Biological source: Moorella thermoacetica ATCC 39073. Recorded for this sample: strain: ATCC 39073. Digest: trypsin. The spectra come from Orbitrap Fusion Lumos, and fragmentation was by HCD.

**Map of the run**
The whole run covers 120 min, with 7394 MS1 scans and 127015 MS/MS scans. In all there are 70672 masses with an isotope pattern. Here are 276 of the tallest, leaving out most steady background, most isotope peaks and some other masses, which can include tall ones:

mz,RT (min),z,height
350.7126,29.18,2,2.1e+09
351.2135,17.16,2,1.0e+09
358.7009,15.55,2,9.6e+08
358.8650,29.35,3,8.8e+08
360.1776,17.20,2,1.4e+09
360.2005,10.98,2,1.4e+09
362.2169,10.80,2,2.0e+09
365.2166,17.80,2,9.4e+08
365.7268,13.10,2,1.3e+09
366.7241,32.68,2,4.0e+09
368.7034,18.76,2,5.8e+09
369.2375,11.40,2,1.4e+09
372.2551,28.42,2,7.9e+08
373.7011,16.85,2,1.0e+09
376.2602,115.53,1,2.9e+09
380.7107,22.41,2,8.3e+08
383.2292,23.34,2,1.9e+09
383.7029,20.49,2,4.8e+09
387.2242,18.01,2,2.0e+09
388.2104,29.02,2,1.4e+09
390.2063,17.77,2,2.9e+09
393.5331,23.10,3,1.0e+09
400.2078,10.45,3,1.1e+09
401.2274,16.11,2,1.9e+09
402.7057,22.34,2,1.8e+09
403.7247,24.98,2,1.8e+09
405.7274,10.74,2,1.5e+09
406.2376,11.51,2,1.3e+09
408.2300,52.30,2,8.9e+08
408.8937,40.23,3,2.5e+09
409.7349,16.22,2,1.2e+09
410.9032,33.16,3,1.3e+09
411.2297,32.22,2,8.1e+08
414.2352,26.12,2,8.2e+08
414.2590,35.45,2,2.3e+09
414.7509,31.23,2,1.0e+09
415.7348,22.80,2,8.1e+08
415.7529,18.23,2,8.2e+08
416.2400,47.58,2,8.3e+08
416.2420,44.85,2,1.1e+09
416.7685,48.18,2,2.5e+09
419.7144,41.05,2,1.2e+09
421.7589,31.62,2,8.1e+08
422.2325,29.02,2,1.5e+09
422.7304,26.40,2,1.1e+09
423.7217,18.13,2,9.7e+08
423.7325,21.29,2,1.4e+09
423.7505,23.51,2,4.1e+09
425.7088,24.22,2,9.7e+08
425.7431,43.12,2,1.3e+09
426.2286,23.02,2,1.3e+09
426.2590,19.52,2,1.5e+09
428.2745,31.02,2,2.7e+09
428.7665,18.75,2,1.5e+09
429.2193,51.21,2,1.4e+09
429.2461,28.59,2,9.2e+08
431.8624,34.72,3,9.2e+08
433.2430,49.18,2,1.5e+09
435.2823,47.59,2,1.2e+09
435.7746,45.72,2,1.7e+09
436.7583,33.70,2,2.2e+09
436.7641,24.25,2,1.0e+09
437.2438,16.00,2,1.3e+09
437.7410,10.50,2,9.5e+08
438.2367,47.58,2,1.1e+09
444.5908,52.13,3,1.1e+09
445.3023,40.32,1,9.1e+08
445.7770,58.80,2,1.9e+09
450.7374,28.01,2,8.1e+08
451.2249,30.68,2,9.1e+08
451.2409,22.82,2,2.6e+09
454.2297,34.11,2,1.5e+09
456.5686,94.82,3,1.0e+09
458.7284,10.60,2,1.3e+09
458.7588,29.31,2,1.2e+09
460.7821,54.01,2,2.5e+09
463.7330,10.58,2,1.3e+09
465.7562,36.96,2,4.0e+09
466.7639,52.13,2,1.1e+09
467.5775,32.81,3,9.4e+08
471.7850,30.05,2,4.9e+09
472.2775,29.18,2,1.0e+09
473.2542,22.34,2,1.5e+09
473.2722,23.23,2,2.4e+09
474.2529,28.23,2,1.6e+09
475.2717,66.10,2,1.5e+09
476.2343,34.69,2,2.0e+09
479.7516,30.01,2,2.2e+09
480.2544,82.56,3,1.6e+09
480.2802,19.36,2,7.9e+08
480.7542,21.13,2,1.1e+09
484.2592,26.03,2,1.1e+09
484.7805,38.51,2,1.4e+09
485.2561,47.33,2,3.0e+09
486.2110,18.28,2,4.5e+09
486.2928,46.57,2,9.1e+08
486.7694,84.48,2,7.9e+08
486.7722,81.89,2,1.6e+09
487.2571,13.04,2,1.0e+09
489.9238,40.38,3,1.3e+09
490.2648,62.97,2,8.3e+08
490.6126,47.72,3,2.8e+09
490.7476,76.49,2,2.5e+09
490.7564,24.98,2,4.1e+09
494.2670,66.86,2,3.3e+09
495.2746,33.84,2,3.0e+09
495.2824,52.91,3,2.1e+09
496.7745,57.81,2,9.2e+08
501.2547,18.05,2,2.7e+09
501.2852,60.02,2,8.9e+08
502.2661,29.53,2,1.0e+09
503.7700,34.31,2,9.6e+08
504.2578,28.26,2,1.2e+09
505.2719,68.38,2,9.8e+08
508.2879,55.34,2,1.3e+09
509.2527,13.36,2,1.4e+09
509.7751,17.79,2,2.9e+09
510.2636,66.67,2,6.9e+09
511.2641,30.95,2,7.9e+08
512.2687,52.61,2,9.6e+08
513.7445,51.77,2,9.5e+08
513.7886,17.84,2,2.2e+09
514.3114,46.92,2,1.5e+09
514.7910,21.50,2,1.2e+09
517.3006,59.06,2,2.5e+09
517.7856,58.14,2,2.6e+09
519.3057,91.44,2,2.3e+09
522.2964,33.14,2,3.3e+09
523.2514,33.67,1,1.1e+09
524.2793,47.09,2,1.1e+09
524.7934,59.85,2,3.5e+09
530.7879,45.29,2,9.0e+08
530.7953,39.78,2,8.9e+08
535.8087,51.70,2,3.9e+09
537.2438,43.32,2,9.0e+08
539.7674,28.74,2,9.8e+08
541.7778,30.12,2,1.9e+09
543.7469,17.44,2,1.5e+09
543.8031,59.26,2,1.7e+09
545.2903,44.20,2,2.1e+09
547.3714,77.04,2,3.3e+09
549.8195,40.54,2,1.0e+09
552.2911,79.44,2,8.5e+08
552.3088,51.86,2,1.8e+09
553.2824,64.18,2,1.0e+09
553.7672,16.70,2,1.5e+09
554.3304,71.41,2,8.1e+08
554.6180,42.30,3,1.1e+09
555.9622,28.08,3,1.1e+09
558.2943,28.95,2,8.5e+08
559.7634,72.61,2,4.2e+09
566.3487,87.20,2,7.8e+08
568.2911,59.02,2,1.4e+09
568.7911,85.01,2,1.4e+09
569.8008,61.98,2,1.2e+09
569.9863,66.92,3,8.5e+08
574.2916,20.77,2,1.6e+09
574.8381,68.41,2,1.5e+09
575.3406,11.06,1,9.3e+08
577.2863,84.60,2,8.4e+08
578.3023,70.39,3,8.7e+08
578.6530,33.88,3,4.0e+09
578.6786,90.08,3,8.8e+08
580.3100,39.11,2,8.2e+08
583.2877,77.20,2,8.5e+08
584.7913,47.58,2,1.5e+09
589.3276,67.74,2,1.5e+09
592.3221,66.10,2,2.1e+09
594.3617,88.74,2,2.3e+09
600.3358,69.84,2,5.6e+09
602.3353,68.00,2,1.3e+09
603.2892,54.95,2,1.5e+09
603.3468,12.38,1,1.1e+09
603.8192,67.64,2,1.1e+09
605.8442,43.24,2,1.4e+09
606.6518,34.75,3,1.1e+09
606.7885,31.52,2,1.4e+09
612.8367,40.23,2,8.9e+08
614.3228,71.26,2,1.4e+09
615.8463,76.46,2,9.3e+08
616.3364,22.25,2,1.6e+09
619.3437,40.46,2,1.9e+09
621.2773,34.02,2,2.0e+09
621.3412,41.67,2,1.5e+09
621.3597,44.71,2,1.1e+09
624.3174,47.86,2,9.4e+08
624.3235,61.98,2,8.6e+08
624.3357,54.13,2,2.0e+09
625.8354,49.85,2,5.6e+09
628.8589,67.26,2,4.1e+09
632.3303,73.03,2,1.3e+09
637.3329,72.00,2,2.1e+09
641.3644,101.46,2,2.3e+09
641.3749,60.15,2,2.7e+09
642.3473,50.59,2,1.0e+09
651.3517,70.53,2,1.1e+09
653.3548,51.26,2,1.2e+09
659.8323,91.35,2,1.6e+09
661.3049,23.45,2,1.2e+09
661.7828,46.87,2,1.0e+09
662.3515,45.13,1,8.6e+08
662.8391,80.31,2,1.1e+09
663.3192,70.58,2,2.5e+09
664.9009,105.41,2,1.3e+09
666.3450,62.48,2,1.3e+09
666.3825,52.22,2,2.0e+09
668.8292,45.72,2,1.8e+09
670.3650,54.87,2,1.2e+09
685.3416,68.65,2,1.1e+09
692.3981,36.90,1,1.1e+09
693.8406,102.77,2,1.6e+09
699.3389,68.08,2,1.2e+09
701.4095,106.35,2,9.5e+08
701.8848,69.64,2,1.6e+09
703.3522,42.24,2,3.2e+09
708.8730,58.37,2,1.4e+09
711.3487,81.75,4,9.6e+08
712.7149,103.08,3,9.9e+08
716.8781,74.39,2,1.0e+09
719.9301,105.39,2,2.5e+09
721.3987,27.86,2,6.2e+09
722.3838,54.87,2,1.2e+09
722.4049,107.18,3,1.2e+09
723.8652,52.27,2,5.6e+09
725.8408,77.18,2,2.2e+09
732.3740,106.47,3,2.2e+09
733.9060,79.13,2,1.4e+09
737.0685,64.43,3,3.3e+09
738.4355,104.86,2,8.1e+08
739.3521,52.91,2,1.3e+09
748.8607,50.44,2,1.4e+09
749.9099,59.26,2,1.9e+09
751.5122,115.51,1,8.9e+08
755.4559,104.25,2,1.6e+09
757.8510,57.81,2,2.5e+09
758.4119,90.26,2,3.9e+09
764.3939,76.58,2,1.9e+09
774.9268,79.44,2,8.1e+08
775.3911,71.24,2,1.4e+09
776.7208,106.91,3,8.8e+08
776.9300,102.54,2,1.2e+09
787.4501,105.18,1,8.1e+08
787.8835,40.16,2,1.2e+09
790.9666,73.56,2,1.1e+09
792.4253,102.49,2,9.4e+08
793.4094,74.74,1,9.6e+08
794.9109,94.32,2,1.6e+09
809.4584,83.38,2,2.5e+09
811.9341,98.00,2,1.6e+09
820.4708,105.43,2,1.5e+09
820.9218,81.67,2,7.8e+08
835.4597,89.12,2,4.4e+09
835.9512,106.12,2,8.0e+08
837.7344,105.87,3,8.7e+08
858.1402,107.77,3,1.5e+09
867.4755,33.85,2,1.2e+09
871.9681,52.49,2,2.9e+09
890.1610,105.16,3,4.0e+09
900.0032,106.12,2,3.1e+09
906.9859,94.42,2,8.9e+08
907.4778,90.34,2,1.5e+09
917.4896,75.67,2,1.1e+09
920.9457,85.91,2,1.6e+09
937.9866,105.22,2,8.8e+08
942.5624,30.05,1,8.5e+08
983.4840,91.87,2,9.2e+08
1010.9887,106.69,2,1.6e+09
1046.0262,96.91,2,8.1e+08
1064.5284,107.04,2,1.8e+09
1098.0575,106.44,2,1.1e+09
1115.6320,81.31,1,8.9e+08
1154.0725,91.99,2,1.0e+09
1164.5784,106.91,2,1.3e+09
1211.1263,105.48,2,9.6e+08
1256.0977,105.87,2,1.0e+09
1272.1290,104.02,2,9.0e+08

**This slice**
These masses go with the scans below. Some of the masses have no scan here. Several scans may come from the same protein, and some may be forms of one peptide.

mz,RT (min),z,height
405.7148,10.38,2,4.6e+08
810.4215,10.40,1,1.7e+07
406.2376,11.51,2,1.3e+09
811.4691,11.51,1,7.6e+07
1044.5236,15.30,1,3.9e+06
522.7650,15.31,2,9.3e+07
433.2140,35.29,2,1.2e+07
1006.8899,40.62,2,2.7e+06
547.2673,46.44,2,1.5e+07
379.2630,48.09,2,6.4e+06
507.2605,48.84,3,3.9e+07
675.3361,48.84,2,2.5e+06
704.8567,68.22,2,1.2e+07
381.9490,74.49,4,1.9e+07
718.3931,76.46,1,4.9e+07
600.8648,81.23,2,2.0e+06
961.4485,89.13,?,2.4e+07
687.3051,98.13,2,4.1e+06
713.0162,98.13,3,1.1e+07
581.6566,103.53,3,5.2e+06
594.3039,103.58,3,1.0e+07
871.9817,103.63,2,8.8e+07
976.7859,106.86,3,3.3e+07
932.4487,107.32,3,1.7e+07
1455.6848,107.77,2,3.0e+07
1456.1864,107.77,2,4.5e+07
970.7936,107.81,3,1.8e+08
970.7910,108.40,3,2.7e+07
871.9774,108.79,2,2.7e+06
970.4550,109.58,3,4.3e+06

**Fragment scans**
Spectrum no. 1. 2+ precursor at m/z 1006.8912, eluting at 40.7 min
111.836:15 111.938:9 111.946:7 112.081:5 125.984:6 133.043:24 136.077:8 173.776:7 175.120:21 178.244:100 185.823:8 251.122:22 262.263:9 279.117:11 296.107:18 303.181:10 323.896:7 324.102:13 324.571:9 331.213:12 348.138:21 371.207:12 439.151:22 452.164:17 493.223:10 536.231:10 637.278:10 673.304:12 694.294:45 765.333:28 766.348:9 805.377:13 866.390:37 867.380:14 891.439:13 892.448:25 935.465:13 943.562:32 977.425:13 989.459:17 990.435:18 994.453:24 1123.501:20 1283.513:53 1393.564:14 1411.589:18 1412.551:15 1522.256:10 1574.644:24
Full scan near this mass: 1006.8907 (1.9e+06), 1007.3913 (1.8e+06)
Fragment matches: 133.043: imm C(cam); 136.077: imm Y; 175.120: y1; 251.122: a2; 279.117: b2; 296.107: int. C[+57.0215]Y-CO; 324.102: int. C[+57.0215]Y; 439.151: b3; 452.164: int. C[+57.0215]YQ; 493.223: y4; 637.278: y6; 694.294: y7; 765.333: y8; 866.390: y9; 977.425: y10-NH3; 994.453: y10; 1123.501: y11; 1283.513: y12; 1393.564: y13-H2O; 1411.589: y13; 1574.644: y14
Ranked matches:
1. MFC[+57.0215]YQC[+57.0215]EQTAGGSGC[+57.0215]TR: near certain
Protein: Hydroxylamine reductase (hcp, Q2RM63)

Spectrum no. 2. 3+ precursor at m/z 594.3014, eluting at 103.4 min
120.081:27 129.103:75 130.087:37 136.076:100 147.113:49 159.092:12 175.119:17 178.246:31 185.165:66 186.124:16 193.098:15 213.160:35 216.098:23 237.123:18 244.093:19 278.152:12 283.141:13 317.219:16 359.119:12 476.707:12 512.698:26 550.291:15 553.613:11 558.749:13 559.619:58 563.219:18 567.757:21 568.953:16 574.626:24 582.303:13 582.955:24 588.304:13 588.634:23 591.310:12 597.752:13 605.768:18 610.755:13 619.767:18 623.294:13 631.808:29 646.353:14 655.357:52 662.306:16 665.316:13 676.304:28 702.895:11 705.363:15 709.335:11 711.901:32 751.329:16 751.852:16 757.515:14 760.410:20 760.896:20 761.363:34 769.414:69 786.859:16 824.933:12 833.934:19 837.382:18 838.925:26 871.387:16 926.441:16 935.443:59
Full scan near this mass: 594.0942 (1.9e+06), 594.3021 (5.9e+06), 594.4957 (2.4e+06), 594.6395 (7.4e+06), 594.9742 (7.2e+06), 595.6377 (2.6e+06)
Fragment matches: 129.103: y1-H2O; 130.087: y1-NH3; 147.113: y1; 216.098: a2; 244.093: b2; 317.219: y3; 359.119: b3; 588.304: parent-H2O³⁺; 588.634: parent-NH3³⁺; 646.353: y12-H2O²⁺; 655.357: y12²⁺; 702.895: y13-H2O²⁺; 711.901: y13²⁺; 757.515: y7; 760.410: y14-H2O²⁺; 760.896: y14-NH3²⁺; 769.414: y14²⁺; 824.933: y15-H2O²⁺; 833.934: y15²⁺
Ranked matches:
1. NEDIASLQDTIIIGLK with a calcium ion in place of two protons (+37.947 Da); the site is not settled: toss-up
Protein: Hydroxylamine reductase (hcp, Q2RM63), if the peptide is right

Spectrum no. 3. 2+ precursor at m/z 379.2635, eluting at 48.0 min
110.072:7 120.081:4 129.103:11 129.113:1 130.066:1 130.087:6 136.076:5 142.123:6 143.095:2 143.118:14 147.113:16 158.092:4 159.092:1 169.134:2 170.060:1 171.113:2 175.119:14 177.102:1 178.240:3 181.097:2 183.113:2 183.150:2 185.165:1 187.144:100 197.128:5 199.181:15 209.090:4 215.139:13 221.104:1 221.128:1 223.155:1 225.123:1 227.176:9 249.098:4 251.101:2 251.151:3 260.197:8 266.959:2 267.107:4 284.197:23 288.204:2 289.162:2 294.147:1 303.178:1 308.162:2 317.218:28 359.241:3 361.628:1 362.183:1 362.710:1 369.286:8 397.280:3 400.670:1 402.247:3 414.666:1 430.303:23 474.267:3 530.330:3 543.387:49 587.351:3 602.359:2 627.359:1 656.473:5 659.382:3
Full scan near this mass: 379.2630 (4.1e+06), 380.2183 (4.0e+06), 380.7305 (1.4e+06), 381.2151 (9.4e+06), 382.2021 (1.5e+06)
Fragment matches: 129.103: y1-H2O; 130.087: y1-NH3; 143.118: int. IG-CO; 147.113: y1; 171.113: int. IG; 187.144: a2; 197.128: b2-H2O; 199.181: int. II-CO; 215.139: b2; 227.176: int. II; 260.197: y2; 284.197: int. IIG; 317.218: y3; 397.280: int. IIIG; 430.303: y4; 543.387: y5; 656.473: y6
Ranked matches:
1. TIIIGLK: near certain
Protein: Hydroxylamine reductase (hcp, Q2RM63)

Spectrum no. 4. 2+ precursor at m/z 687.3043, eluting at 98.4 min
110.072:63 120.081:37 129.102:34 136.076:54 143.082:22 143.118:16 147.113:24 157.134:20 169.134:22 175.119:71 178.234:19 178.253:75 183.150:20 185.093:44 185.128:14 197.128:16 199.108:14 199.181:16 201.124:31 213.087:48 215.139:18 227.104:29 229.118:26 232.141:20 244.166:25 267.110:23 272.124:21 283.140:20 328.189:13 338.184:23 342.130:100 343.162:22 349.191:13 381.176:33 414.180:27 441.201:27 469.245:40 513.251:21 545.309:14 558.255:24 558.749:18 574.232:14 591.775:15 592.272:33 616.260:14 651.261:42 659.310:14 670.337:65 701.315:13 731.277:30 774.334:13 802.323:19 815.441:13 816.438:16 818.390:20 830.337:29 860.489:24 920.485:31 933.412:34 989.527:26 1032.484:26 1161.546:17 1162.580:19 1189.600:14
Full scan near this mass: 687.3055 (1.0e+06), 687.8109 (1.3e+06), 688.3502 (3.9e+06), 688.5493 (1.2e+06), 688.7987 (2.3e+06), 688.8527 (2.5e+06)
Fragment matches: 110.072: imm H; 120.081: imm F; 185.093: a2; 185.128: y2-H2O; 213.087: b2; 342.130: b3; 441.201: b4; 469.245: y4; 659.310: int. PEVDAF; 774.334: b7; 818.390: y7; 933.412: y8; 1032.484: y9; 1161.546: y10
Ranked matches:
1. DPEVDAFMHEAL: near certain
Protein: Hydroxylamine reductase (hcp, Q2RM63)

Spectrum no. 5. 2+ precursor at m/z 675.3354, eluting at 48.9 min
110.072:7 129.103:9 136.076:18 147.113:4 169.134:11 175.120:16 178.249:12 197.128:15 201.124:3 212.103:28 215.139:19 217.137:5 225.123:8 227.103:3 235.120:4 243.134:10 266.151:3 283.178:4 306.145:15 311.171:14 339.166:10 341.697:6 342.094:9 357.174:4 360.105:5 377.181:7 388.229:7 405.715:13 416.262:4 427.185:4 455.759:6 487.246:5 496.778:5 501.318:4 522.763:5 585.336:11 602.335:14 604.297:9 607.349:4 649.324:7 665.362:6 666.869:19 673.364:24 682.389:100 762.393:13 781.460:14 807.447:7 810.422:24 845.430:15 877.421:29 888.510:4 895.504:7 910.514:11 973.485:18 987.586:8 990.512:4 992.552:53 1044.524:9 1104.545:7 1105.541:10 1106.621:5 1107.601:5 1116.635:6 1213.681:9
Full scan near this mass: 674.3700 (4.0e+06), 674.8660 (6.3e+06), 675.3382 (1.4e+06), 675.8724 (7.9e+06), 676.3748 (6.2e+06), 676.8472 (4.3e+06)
Fragment matches: 110.072: imm H; 136.076: imm Y; 175.120: y1; 306.145: b3; 377.181: b4; 405.715: y8²⁺; 416.262: y4; 487.246: y9²⁺; 522.763: y10²⁺; 604.297: y11²⁺; 673.364: y7; 810.422: y8; 973.485: y9; 1044.524: y10
Ranked matches:
1. AAYAYHAGELGAR: near certain
Protein: Hydroxylamine reductase (hcp, Q2RM63)

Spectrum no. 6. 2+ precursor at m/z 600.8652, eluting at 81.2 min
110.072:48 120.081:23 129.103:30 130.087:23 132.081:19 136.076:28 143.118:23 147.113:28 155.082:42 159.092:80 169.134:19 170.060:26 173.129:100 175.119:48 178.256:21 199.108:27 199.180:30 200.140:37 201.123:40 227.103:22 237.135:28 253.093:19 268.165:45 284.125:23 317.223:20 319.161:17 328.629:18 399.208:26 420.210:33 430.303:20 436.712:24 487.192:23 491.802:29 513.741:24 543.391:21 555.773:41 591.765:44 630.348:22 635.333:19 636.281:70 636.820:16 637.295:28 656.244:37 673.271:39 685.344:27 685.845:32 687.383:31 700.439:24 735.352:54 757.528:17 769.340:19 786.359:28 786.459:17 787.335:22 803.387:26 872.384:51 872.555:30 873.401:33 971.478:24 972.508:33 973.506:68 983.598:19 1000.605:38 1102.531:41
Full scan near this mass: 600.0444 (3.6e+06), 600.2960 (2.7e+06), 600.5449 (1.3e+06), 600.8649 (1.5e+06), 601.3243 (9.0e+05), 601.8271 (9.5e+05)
Against scan 3, the neutral mass is about 443.20 Da heavier. The peaks in common include scan 3's y1, y3, y4 and y5.
Fragment matches: 129.103: y1-H2O; 130.087: y1-NH3; 147.113: y1; 173.129: a2; 201.123: b2; 317.223: y3; 430.303: y4; 491.802: y9-H2O²⁺; 543.391: y5; 757.528: y7; 872.555: y8; 983.598: y9-NH3; 1000.605: y9
Ranked matches:
1. SLQDTIIIGLK: near certain
Protein: Hydroxylamine reductase (hcp, Q2RM63)

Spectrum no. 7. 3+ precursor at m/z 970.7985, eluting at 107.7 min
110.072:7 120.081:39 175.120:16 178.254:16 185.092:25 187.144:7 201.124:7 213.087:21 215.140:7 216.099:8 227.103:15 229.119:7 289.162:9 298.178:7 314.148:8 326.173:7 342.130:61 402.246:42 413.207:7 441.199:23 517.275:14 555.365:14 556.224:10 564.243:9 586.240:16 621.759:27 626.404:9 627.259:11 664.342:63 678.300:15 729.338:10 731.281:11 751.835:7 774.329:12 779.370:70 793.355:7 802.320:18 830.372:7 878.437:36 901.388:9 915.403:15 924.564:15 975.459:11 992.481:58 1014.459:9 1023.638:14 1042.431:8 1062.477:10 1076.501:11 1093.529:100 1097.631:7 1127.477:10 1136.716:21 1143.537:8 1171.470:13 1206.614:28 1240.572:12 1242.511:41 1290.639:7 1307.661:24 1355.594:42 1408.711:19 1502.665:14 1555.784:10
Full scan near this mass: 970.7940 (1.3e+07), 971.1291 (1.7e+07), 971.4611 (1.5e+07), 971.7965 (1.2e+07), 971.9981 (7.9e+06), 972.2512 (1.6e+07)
Relative to scan 4, the neutral mass is about 1536.78 Da heavier. Shared peaks include that scan's b2, b3, b4 and b7.
Fragment matches: 110.072: imm H; 120.081: imm F; 175.120: y1; 185.092: a2; 187.144: int. TL-CO; 201.124: int. EV-CO; 213.087: b2; 215.140: int. TL; 216.099: int. TN; 227.103: int. PE; 229.119: int. EV; 289.162: y2; 326.173: int. PEV; 342.130: b3; 402.246: y3; 413.207: a4; 441.199: b4; 517.275: y4; 556.224: b5; 586.240: b10²⁺; 621.759: b11²⁺; 627.259: b6; 664.342: y5; 678.300: b12²⁺; 751.835: b13²⁺; 774.329: b7; 779.370: y6; 793.355: b14-H2O²⁺; 878.437: y7; 975.459: y8-NH3; 992.481: y8; 1042.431: b9; 1076.501: y9-NH3; 1093.529: y9; 1171.470: b10; 1206.614: y10; 1242.511: b11; 1290.639: y11-NH3; 1307.661: y11; 1355.594: b12; 1408.711: y12; 1502.665: b13; 1555.784: y13
Ranked matches:
1. DPEVDAFMHEALFTTLTNVDFDLNR: very likely
Protein: Hydroxylamine reductase (hcp, Q2RM63)

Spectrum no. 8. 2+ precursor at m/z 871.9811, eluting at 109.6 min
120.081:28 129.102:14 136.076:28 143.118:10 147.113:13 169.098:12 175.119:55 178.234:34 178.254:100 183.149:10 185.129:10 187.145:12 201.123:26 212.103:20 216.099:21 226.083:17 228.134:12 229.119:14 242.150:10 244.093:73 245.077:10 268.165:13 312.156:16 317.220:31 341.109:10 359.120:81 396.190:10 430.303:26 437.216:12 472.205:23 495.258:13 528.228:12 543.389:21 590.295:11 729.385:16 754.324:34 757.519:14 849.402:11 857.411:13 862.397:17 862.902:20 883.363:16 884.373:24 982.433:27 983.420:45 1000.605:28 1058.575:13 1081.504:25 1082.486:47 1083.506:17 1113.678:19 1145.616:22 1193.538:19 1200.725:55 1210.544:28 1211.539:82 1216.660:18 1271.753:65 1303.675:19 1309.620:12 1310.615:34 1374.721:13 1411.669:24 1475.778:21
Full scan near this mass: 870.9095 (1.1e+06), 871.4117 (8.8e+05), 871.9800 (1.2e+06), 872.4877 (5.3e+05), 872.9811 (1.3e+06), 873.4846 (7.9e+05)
Against scan 6, the neutral mass is about 542.23 Da heavier. Shared peaks include scan 6's y1, y3, y4, y5, y7 and y9.
Fragment matches: 129.102: y1-H2O; 147.113: y1; 216.099: a2; 226.083: b2-H2O; 244.093: b2; 317.220: y3; 341.109: b3-H2O; 359.120: b3; 430.303: y4; 472.205: b4; 543.389: y5; 757.519: y7; 1000.605: y9; 1113.678: y10; 1200.725: y11; 1271.753: y12
Ranked matches:
1. NEDIASLQDTIIIGLK: near certain
Protein: Hydroxylamine reductase (hcp, Q2RM63)
Probably co-isolated: GTATTVEVVEGMEFDR, charge 2, m/z 870.91; its peaks: 175.119: y1; 437.216: y3; 754.324: y6; 883.363: y7; 982.433: y8; 1081.504: y9; 1210.544: y10; 1309.620: y11

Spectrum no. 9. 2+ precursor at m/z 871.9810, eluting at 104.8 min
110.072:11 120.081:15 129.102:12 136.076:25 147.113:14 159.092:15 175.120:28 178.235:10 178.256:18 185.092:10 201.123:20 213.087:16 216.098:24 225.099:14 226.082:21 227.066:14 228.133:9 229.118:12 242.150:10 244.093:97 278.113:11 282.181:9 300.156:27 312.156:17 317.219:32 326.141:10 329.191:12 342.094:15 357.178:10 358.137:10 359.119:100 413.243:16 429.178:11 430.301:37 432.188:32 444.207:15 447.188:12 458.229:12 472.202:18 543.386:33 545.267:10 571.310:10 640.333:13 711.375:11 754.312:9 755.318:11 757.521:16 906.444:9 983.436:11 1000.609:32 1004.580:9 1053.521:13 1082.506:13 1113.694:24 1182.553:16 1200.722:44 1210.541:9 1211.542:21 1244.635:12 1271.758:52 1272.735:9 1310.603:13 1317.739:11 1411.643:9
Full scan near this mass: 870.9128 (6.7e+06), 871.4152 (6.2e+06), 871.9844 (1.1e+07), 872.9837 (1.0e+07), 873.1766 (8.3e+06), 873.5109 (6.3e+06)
The same precursor as scan 8, but 5 min earlier. Shared peaks include that scan's y3, y4, y5, y7, y9, y10, y11 and y12.
Fragment matches: 129.102: y1-H2O; 147.113: y1; 201.123: int. SL; 216.098: a2; 226.082: b2-H2O; 227.066: b2-NH3; 229.118: int. DI; 242.150: int. LQ; 244.093: b2; 300.156: int. DIA; 317.219: y3; 342.094: b3-NH3; 357.178: int. LQD; 359.119: b3; 430.301: y4; 444.207: a4; 458.229: int. LQDT; 472.202: b4; 543.386: y5; 757.521: y7; 1000.609: y9; 1113.694: y10; 1182.553: b11-H2O; 1200.722: y11; 1271.758: y12
Ranked matches:
1. NEDIASLQDTIIIGLK: near certain
Protein: Hydroxylamine reductase (hcp, Q2RM63)

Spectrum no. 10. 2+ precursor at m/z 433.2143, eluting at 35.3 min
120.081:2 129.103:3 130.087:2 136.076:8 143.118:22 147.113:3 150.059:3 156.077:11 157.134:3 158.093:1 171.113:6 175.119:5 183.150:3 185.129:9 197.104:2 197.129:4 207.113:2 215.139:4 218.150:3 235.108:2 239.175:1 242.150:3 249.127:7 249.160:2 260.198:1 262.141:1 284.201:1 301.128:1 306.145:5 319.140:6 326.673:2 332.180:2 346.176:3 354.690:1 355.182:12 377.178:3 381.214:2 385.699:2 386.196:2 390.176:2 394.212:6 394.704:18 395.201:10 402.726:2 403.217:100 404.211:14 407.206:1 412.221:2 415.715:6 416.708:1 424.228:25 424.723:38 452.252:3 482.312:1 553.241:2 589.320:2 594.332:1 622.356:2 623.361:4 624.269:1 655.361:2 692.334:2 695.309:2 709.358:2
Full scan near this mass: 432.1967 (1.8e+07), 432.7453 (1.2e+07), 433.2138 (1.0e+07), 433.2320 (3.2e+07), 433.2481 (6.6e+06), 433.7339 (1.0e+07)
Fragment matches: 136.076: imm Y; 143.118: a2; 156.077: y1; 171.113: b2; 242.150: b3; 301.128: y2-H2O; 319.140: y2; 390.176: y3; 553.241: y4; 695.309: y6
Ranked matches:
1. GIAAYAYH: likely
Protein: Hydroxylamine reductase (hcp, Q2RM63), if the peptide is right

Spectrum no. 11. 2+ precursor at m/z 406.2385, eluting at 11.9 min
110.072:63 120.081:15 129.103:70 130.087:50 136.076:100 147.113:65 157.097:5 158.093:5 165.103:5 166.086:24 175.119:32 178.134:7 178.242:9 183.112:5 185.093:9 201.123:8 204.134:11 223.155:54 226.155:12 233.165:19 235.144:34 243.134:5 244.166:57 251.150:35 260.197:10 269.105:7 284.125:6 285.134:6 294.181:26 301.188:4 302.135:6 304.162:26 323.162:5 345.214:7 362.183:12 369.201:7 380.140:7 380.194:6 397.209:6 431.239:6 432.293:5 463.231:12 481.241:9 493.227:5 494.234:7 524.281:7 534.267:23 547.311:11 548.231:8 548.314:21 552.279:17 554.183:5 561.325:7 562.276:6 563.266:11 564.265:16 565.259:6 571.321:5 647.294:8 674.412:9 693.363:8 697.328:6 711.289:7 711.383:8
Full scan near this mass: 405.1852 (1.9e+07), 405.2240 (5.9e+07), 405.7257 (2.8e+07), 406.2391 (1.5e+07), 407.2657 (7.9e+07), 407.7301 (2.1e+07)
Fragment matches: 110.072: imm H; 129.103: y1-H2O; 130.087: y1-NH3; 147.113: y1; 223.155: a2; 251.150: b2; 260.197: y2; 284.125: int. ETA-H2O; 302.135: int. ETA; 362.183: b3-H2O; 380.194: b3; 463.231: b4-H2O; 481.241: b4; 524.281: a5; 534.267: b5-H2O; 552.279: b5; 561.325: y5; 674.412: y6
Ranked matches:
1. HIETALK: near certain
Protein: Hydroxylamine reductase (hcp, Q2RM63)

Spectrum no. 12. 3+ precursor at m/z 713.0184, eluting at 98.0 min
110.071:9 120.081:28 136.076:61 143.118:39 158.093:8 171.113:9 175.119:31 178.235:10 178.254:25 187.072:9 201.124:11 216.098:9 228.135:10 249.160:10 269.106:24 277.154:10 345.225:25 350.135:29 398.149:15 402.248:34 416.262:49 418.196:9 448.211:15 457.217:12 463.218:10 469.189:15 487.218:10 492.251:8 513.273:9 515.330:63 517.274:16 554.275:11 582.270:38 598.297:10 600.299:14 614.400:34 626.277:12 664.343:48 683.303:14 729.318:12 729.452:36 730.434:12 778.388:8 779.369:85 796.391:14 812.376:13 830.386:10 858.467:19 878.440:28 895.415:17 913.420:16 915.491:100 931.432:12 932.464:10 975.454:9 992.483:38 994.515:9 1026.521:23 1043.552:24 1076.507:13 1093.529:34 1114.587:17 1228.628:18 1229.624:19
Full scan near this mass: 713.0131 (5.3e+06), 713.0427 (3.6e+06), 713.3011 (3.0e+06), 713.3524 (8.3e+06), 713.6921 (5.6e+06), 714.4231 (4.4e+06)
Relative to scan 7, this peptide measures about 773.34 Da lighter. The peaks in common include that scan's y1, y3, y4, y5, y6, y7, y8 and y9.
Fragment matches: 110.071: imm H; 120.081: imm F; 158.093: y1-NH3; 175.119: y1; 216.098: int. TN; 228.135: int. LN; 269.106: b2; 398.149: b3; 402.248: y3; 457.217: b8-H2O²⁺; 469.189: b4; 517.274: y4; 554.275: a5; 582.270: b5; 664.343: y5; 778.388: y13²⁺; 779.369: y6; 812.376: b7-H2O; 830.386: b7; 878.440: y7; 913.420: b8-H2O; 931.432: b8; 975.454: y8-NH3; 992.483: y8; 1026.521: b9-H2O; 1076.507: y9-NH3; 1093.529: y9
Ranked matches:
1. MHEALFTTLTNVDFDLNR: near certain
Protein: Hydroxylamine reductase (hcp, Q2RM63)

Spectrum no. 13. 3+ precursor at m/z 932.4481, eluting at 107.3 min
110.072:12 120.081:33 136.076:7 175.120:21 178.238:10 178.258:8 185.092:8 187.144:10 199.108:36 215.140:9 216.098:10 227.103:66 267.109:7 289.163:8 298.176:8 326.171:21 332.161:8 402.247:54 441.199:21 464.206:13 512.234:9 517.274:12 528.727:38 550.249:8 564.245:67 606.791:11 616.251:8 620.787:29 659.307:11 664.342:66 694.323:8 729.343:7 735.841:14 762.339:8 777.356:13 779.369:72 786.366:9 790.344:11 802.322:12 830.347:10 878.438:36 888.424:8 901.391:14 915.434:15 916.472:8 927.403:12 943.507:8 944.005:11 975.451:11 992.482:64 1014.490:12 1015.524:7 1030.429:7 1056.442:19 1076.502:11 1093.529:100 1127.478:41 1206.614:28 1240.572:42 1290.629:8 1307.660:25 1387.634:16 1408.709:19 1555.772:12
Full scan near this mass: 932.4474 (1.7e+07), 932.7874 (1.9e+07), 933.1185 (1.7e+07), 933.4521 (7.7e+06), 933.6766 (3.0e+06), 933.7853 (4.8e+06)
Compared with scan 7, the neutral mass is about 115.05 Da lighter. The peaks in common include scan 7's y6, y7, y8, y9, y10, y11, y12 and y13. Shifted by that mass, divided by the ion's charge: that scan's b10 to 1056.442 (b9 here), b10²⁺ to 528.727 (b9²⁺ here), b11 to 1127.478 (b10 here), b11²⁺ to 564.245 (b10²⁺ here), b12²⁺ to 620.787 (b11²⁺ here).
Fragment matches: 110.072: imm H; 120.081: imm F; 175.120: y1; 187.144: int. TL-CO; 199.108: a2; 215.140: int. TL; 216.098: int. TN; 227.103: b2; 267.109: int. HE; 289.163: y2; 298.176: a3; 326.171: b3; 402.247: y3; 441.199: b4; 464.206: b8²⁺; 512.234: b5; 517.274: y4; 528.727: b9²⁺; 564.245: b10²⁺; 620.787: b11²⁺; 659.307: b6; 664.342: y5; 694.323: b12²⁺; 735.841: b13-H2O²⁺; 762.339: y6-NH3; 779.369: y6; 786.366: b14-H2O²⁺; 790.344: b7; 878.438: y7; 927.403: b8; 975.451: y8-NH3; 992.482: y8; 1056.442: b9; 1076.502: y9-NH3; 1093.529: y9; 1127.478: b10; 1206.614: y10; 1240.572: b11; 1290.629: y11-NH3; 1307.660: y11; 1387.634: b12; 1408.709: y12; 1555.772: y13
Ranked matches:
1. PEVDAFMHEALFTTLTNVDFDLNR: near certain
Protein: Hydroxylamine reductase (hcp, Q2RM63)

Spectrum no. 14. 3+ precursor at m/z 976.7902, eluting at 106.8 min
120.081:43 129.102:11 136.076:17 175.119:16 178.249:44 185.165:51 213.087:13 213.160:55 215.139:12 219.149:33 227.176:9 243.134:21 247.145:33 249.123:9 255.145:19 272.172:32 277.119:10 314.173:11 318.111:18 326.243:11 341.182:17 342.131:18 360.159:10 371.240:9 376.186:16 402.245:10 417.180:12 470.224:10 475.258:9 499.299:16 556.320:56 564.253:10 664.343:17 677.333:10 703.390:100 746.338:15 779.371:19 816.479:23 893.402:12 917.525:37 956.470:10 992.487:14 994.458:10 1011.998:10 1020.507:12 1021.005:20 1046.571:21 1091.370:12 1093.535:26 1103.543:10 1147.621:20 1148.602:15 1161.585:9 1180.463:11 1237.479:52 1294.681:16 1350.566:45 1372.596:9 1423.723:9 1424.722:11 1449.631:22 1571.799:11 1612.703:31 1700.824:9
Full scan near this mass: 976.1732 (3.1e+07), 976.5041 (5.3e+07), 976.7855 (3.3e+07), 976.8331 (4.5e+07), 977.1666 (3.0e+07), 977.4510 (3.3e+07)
Fragment matches: 120.081: imm F; 175.119: y1; 213.087: b2; 342.131: b3; 402.245: y3; 664.343: y5; 779.371: y6; 992.487: y8; 1093.535: y9
Ranked matches:
1. DPEVDSFMHEALFTTLTNVDFDLNR selected as M+2: toss-up
2. DPEVDAFM[+15.9949]HEALFTTLTNVDFDLNR selected as M+2: toss-up
The fragments do not clearly separate these candidates.

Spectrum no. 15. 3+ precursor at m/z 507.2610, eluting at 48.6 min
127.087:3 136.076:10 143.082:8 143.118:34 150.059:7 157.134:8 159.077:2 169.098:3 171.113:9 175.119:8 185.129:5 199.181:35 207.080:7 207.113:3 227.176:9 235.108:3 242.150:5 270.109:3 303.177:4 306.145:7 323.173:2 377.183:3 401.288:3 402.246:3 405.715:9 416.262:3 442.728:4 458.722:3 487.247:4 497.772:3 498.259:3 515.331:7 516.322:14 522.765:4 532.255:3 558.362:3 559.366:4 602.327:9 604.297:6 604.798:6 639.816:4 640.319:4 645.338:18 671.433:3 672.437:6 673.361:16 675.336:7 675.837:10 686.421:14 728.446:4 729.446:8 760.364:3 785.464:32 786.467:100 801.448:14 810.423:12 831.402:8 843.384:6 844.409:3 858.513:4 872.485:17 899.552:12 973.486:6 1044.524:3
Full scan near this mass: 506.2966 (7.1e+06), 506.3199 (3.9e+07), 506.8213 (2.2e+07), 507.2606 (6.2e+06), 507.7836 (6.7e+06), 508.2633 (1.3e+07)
Relative to scan 5, this peptide measures about 170.10 Da heavier. The two peak together, so the shorter may have broken off the longer in the ion source. Shared peaks include that scan's y7, y8, y8²⁺, y9, y9²⁺, y10, y10²⁺ and y11²⁺.
Fragment matches: 136.076: imm Y; 143.118: a2; 171.113: b2; 175.119: y1; 242.150: b3; 303.177: y3; 306.145: int. AAY; 377.183: int. AAYA; 405.715: y8²⁺; 416.262: y4; 487.247: y9²⁺; 522.765: y10²⁺; 602.327: y6; 604.297: y11²⁺; 604.798: y11²⁺+i; 639.816: y12²⁺; 640.319: y12²⁺+i; 673.361: y7; 675.336: y13²⁺; 675.837: y13²⁺+i; 810.423: y8; 973.486: y9; 1044.524: y10
Ranked matches:
1. GIAAYAYHAGELGAR: near certain
Protein: Hydroxylamine reductase (hcp, Q2RM63)

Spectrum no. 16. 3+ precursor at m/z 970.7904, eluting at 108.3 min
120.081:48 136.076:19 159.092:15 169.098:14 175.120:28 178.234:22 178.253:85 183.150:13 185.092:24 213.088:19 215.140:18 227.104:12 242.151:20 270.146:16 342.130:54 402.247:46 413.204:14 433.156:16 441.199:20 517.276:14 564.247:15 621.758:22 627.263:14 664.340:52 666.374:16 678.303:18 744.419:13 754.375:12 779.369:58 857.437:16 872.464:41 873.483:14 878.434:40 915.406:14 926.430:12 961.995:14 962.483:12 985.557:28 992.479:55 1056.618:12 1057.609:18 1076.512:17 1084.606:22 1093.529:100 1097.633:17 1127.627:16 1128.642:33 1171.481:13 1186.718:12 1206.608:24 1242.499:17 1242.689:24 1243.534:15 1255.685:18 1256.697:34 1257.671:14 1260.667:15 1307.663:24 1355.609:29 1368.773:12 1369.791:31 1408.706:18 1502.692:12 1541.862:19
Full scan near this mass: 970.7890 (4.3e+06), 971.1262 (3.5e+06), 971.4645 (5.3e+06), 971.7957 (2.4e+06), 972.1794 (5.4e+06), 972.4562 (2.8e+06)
The same precursor as scan 7. The peaks in common include that scan's y5, y6, y7, y8, y9, y10, y11 and y12.
Fragment matches: 120.081: imm F; 175.120: y1; 185.092: a2; 213.088: b2; 215.140: int. TL; 227.104: int. PE; 342.130: b3; 402.247: y3; 413.204: a4; 441.199: b4; 517.276: y4; 621.758: b11²⁺; 627.263: b6; 664.340: y5; 678.303: b12²⁺; 779.369: y6; 878.434: y7; 992.479: y8; 1076.512: y9-NH3; 1093.529: y9; 1171.481: b10; 1206.608: y10; 1242.499: b11; 1307.663: y11; 1355.609: b12; 1408.706: y12
Ranked matches:
1. DPEVDAFMHEALFTTLTNVDFDLNR: near certain
Protein: Hydroxylamine reductase (hcp, Q2RM63)

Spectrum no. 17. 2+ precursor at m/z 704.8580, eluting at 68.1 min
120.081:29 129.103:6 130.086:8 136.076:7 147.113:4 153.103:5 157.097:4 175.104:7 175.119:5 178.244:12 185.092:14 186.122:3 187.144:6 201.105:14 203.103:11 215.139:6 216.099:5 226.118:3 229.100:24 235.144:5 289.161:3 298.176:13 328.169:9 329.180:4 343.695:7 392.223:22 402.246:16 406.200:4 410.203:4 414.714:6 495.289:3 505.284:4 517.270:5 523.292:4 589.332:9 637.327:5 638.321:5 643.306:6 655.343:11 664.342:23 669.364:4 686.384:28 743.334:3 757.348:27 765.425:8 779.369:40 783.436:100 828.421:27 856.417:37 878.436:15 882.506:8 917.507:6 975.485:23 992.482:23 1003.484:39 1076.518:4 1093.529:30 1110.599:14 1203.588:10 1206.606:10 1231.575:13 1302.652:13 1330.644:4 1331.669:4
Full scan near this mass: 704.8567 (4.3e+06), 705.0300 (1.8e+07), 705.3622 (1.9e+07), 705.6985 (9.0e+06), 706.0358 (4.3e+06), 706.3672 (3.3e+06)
Against scan 12, the neutral mass is about 728.33 Da lighter. The peaks in common include that scan's y1, y3, y4, y5, y6, y7, y8 and y9. Shifted by that mass: that scan's b8 to 203.103 (b2 here).
Fragment matches: 120.081: imm F; 175.119: y1; 185.092: b2-H2O; 203.103: b2; 289.161: y2; 298.176: b3-H2O; 329.180: int. LTN; 402.246: y3; 517.270: y4; 664.342: y5; 779.369: y6; 878.436: y7; 992.482: y8; 1093.529: y9; 1206.606: y10
Ranked matches:
1. TTLTNVDFDLNR: near certain
Protein: Hydroxylamine reductase (hcp, Q2RM63)

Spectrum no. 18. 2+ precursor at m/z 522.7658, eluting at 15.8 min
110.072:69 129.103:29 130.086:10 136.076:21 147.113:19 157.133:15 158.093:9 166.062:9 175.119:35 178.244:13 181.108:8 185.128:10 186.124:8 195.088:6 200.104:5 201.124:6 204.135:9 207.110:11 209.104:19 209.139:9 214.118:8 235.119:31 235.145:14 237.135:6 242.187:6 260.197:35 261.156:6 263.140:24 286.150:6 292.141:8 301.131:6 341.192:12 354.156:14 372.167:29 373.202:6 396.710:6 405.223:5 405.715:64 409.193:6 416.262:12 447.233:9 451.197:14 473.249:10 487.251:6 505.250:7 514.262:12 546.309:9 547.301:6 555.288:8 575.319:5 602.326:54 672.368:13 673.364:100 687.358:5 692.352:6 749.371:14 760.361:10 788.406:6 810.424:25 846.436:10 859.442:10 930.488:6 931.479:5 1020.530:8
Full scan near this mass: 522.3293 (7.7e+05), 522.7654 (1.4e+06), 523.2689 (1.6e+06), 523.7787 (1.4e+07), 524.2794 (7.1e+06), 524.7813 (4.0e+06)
Compared with scan 5, this peptide measures about 305.14 Da lighter. Recurring here: scan 5's y1, y4, y7, y8, y8²⁺ and y9²⁺.
Fragment matches: 110.072: imm H; 136.076: imm Y; 158.093: y1-NH3; 175.119: y1; 181.108: int. HA-CO; 207.110: a2; 209.104: int. HA; 286.150: y3-NH3; 301.131: int. YH; 354.156: b3-H2O; 372.167: b3; 396.710: y8-H2O²⁺; 405.715: y8²⁺; 416.262: y4; 487.251: y9²⁺; 602.326: y6; 673.364: y7; 810.424: y8
Ranked matches:
1. AYHAGELGAR: near certain
Protein: Hydroxylamine reductase (hcp, Q2RM63)

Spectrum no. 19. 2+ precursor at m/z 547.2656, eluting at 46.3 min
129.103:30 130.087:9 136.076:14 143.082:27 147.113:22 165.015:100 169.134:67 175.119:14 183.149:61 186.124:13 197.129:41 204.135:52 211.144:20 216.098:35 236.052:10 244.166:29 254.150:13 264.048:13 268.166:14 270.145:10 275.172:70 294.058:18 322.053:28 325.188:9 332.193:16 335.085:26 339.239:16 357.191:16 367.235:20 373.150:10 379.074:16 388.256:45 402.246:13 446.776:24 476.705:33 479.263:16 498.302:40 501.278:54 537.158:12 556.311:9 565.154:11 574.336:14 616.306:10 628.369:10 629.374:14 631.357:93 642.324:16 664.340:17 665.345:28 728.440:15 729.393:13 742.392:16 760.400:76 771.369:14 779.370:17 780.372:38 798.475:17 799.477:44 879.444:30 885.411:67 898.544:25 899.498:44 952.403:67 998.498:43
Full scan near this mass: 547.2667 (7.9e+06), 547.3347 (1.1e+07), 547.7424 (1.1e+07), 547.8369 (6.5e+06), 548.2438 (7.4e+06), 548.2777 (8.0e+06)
Relative to scan 17, this peptide measures about 315.18 Da lighter. The peaks in common include that scan's y1, y3, y5 and y6.
Fragment matches: 175.119: y1; 216.098: b2; 402.246: y3; 664.340: y5; 779.370: y6
Ranked matches:
1. TNVDFDLNR: likely
Protein: Hydroxylamine reductase (hcp, Q2RM63), if the peptide is right

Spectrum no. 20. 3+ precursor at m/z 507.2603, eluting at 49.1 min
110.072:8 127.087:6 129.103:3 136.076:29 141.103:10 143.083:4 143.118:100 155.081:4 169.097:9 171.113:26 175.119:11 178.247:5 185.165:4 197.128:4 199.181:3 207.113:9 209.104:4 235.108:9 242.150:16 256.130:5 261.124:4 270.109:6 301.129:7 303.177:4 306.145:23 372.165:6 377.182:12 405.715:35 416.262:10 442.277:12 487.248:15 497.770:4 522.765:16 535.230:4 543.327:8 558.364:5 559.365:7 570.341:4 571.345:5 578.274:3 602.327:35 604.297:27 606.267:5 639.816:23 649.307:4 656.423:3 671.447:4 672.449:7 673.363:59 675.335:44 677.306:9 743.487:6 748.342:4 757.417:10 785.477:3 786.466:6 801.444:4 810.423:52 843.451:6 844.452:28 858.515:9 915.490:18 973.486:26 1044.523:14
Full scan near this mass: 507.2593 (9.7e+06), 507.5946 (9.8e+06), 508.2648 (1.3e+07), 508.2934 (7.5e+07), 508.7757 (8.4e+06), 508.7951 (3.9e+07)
Same precursor as scan 15. Recurring here: that scan's y8²⁺, y9, y9²⁺, y10, y10²⁺, y11²⁺, y12²⁺ and y13²⁺.
Fragment matches: 110.072: imm H; 136.076: imm Y; 143.083: int. AA; 143.118: a2; 171.113: b2; 175.119: y1; 207.113: int. AY-CO; 209.104: int. HA; 235.108: int. AY; 242.150: b3; 301.129: int. YH; 303.177: y3; 306.145: int. AAY; 372.165: int. AYH; 377.182: int. AAYA; 405.715: y8²⁺; 416.262: y4; 487.248: y9²⁺; 522.765: y10²⁺; 535.230: int. YAYH; 602.327: y6; 604.297: y11²⁺; 639.816: y12²⁺; 673.363: y7; 675.335: y13²⁺; 810.423: y8; 973.486: y9; 1044.523: y10
Ranked matches:
1. GIAAYAYHAGELGAR: near certain
Protein: Hydroxylamine reductase (hcp, Q2RM63)

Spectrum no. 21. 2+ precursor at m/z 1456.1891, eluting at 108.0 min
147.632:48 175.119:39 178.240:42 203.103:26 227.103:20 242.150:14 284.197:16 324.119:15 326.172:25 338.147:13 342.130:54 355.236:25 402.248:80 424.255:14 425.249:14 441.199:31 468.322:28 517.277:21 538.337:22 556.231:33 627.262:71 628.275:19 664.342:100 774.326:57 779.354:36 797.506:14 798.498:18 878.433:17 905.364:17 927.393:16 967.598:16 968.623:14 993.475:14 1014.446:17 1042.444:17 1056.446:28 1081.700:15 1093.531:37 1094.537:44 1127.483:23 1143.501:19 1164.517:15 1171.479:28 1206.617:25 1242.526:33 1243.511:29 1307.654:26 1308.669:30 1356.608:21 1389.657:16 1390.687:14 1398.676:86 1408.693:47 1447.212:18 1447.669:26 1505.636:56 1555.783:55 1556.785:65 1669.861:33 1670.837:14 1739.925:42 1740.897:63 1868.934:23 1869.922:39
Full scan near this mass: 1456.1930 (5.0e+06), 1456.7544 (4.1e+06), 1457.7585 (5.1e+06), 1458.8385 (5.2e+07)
Fragment matches: 175.119: y1; 203.103: int. TT; 227.103: int. PE; 324.119: b3-H2O; 326.172: int. PEV; 338.147: int. HEA; 342.130: b3; 402.248: y3; 441.199: b4; 517.277: y4; 556.231: b5; 627.262: b6; 664.342: y5; 774.326: b7; 779.354: y6; 878.433: y7; 905.364: b8; 1042.444: b9; 1093.531: y9; 1094.537: y9+i; 1171.479: b10; 1206.617: y10; 1242.526: b11; 1307.654: y11; 1389.657: y24-NH3²⁺; 1390.687: y12-H2O; 1408.693: y12; 1555.783: y13; 1556.785: y13+i; 1739.925: y15; 1868.934: y16; 1869.922: y16+i
Ranked matches:
1. DPEVDAFMHEALFTTLTNVDFDLNR selected as M+1: near certain
Protein: Hydroxylamine reductase (hcp, Q2RM63)

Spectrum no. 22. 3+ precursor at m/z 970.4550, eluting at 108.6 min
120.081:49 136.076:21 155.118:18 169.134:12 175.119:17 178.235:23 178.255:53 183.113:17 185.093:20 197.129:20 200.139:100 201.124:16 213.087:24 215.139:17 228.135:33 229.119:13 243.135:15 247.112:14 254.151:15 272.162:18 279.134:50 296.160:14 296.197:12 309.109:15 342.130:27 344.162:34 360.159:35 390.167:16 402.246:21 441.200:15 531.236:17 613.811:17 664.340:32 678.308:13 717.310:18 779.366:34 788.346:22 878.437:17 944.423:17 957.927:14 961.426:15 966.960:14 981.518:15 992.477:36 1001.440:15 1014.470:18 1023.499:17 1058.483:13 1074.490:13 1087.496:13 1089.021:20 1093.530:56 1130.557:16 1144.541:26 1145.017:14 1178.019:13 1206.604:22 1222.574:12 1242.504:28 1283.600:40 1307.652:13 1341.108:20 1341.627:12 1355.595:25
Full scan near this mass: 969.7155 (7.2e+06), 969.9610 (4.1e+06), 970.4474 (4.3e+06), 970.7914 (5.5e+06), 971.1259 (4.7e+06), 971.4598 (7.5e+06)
Fragment matches: no ion series assigned
Ranked matches: unidentified

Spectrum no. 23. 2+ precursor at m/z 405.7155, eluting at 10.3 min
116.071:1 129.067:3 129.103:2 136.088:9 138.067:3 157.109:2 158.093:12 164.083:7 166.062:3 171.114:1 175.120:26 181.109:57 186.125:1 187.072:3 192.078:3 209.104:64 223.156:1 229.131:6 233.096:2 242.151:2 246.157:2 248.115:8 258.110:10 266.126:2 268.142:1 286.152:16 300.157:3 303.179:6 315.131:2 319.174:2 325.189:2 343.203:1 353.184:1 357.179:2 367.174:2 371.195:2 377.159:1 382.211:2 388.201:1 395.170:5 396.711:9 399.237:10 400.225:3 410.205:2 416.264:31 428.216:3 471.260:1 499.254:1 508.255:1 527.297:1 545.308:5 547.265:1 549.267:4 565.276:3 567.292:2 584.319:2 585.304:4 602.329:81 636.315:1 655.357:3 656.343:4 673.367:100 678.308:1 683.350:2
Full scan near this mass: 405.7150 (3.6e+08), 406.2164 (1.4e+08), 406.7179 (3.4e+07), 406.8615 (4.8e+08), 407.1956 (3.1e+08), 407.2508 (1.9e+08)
Compared with scan 18, the neutral mass is about 234.10 Da lighter. Recurring here: that scan's y1, y4, y6 and y7.
Fragment matches: 129.067: int. AG; 157.109: y1-H2O; 158.093: y1-NH3; 171.114: int. LG; 175.120: y1; 181.109: a2; 187.072: int. GE; 209.104: b2; 229.131: y2-NH3; 242.151: int. LGA; 246.157: y2; 248.115: b3-H2O; 258.110: int. AGE; 266.126: b3; 286.152: y3-NH3; 300.157: int. GEL; 303.179: y3; 357.179: int. GELG; 367.174: a4; 371.195: int. AGEL; 377.159: b4-H2O; 395.170: b4; 396.711: parent-H2O²⁺; 399.237: y4-NH3; 416.264: y4; 508.255: b5; 527.297: y5-H2O; 545.308: y5; 547.265: b6-H2O; 565.276: b6; 584.319: y6-H2O; 585.304: y6-NH3; 602.329: y6; 636.315: b7; 655.357: y7-H2O; 656.343: y7-NH3; 673.367: y7
Ranked matches:
1. HAGELGAR: near certain
Protein: Hydroxylamine reductase (hcp, Q2RM63)

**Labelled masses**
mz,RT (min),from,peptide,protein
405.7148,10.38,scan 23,HAGELGAR,hcp
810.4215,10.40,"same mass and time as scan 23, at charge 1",HAGELGAR,hcp
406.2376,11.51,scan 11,HIETALK,hcp
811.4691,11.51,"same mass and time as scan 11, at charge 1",HIETALK,hcp
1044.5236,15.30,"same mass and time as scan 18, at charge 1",AYHAGELGAR,hcp
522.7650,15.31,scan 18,AYHAGELGAR,hcp
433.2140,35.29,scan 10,GIAAYAYH (uncertain),"hcp, if the peptide is right"
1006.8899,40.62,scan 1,MFC[+57.0215]YQC[+57.0215]EQTAGGSGC[+57.0215]TR,hcp
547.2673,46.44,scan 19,TNVDFDLNR (uncertain),"hcp, if the peptide is right"
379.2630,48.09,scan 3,TIIIGLK,hcp
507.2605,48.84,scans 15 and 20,GIAAYAYHAGELGAR,hcp
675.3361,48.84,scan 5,AAYAYHAGELGAR,hcp
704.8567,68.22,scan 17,TTLTNVDFDLNR,hcp
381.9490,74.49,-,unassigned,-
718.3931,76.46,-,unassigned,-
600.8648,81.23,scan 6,SLQDTIIIGLK,hcp
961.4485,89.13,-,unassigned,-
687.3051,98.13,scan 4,DPEVDAFMHEAL,hcp
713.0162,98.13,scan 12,MHEALFTTLTNVDFDLNR,hcp
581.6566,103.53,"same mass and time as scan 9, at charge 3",NEDIASLQDTIIIGLK,hcp
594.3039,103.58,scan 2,"NEDIASLQDTIIIGLK plus a calcium ion in place of two protons (+37.947 Da), site not determined (only a guess)","hcp, if the peptide is right"
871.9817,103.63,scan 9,NEDIASLQDTIIIGLK,hcp
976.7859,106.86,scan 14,DPEVDSFMHEALFTTLTNVDFDLNR selected as M+2 (uncertain),-
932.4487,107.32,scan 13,PEVDAFMHEALFTTLTNVDFDLNR,hcp
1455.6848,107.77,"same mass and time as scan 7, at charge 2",DPEVDAFMHEALFTTLTNVDFDLNR,hcp
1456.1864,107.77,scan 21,DPEVDAFMHEALFTTLTNVDFDLNR selected as M+1,hcp
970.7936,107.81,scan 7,DPEVDAFMHEALFTTLTNVDFDLNR,hcp
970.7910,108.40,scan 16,DPEVDAFMHEALFTTLTNVDFDLNR,hcp
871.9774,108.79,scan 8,NEDIASLQDTIIIGLK,hcp
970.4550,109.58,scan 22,unassigned,-

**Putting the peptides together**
- Scans 1, 3, 4, 5, 6, 7, 8, 9, 11, 12, 13, 15, 16, 17, 18, 20, 21 and 23: 14 peptides of Hydroxylamine reductase (hcp, Q2RM63). These scans cover residues 1-17 and 24-86 of its 427 residues. Scans 2, 10 and 19 may belong here too.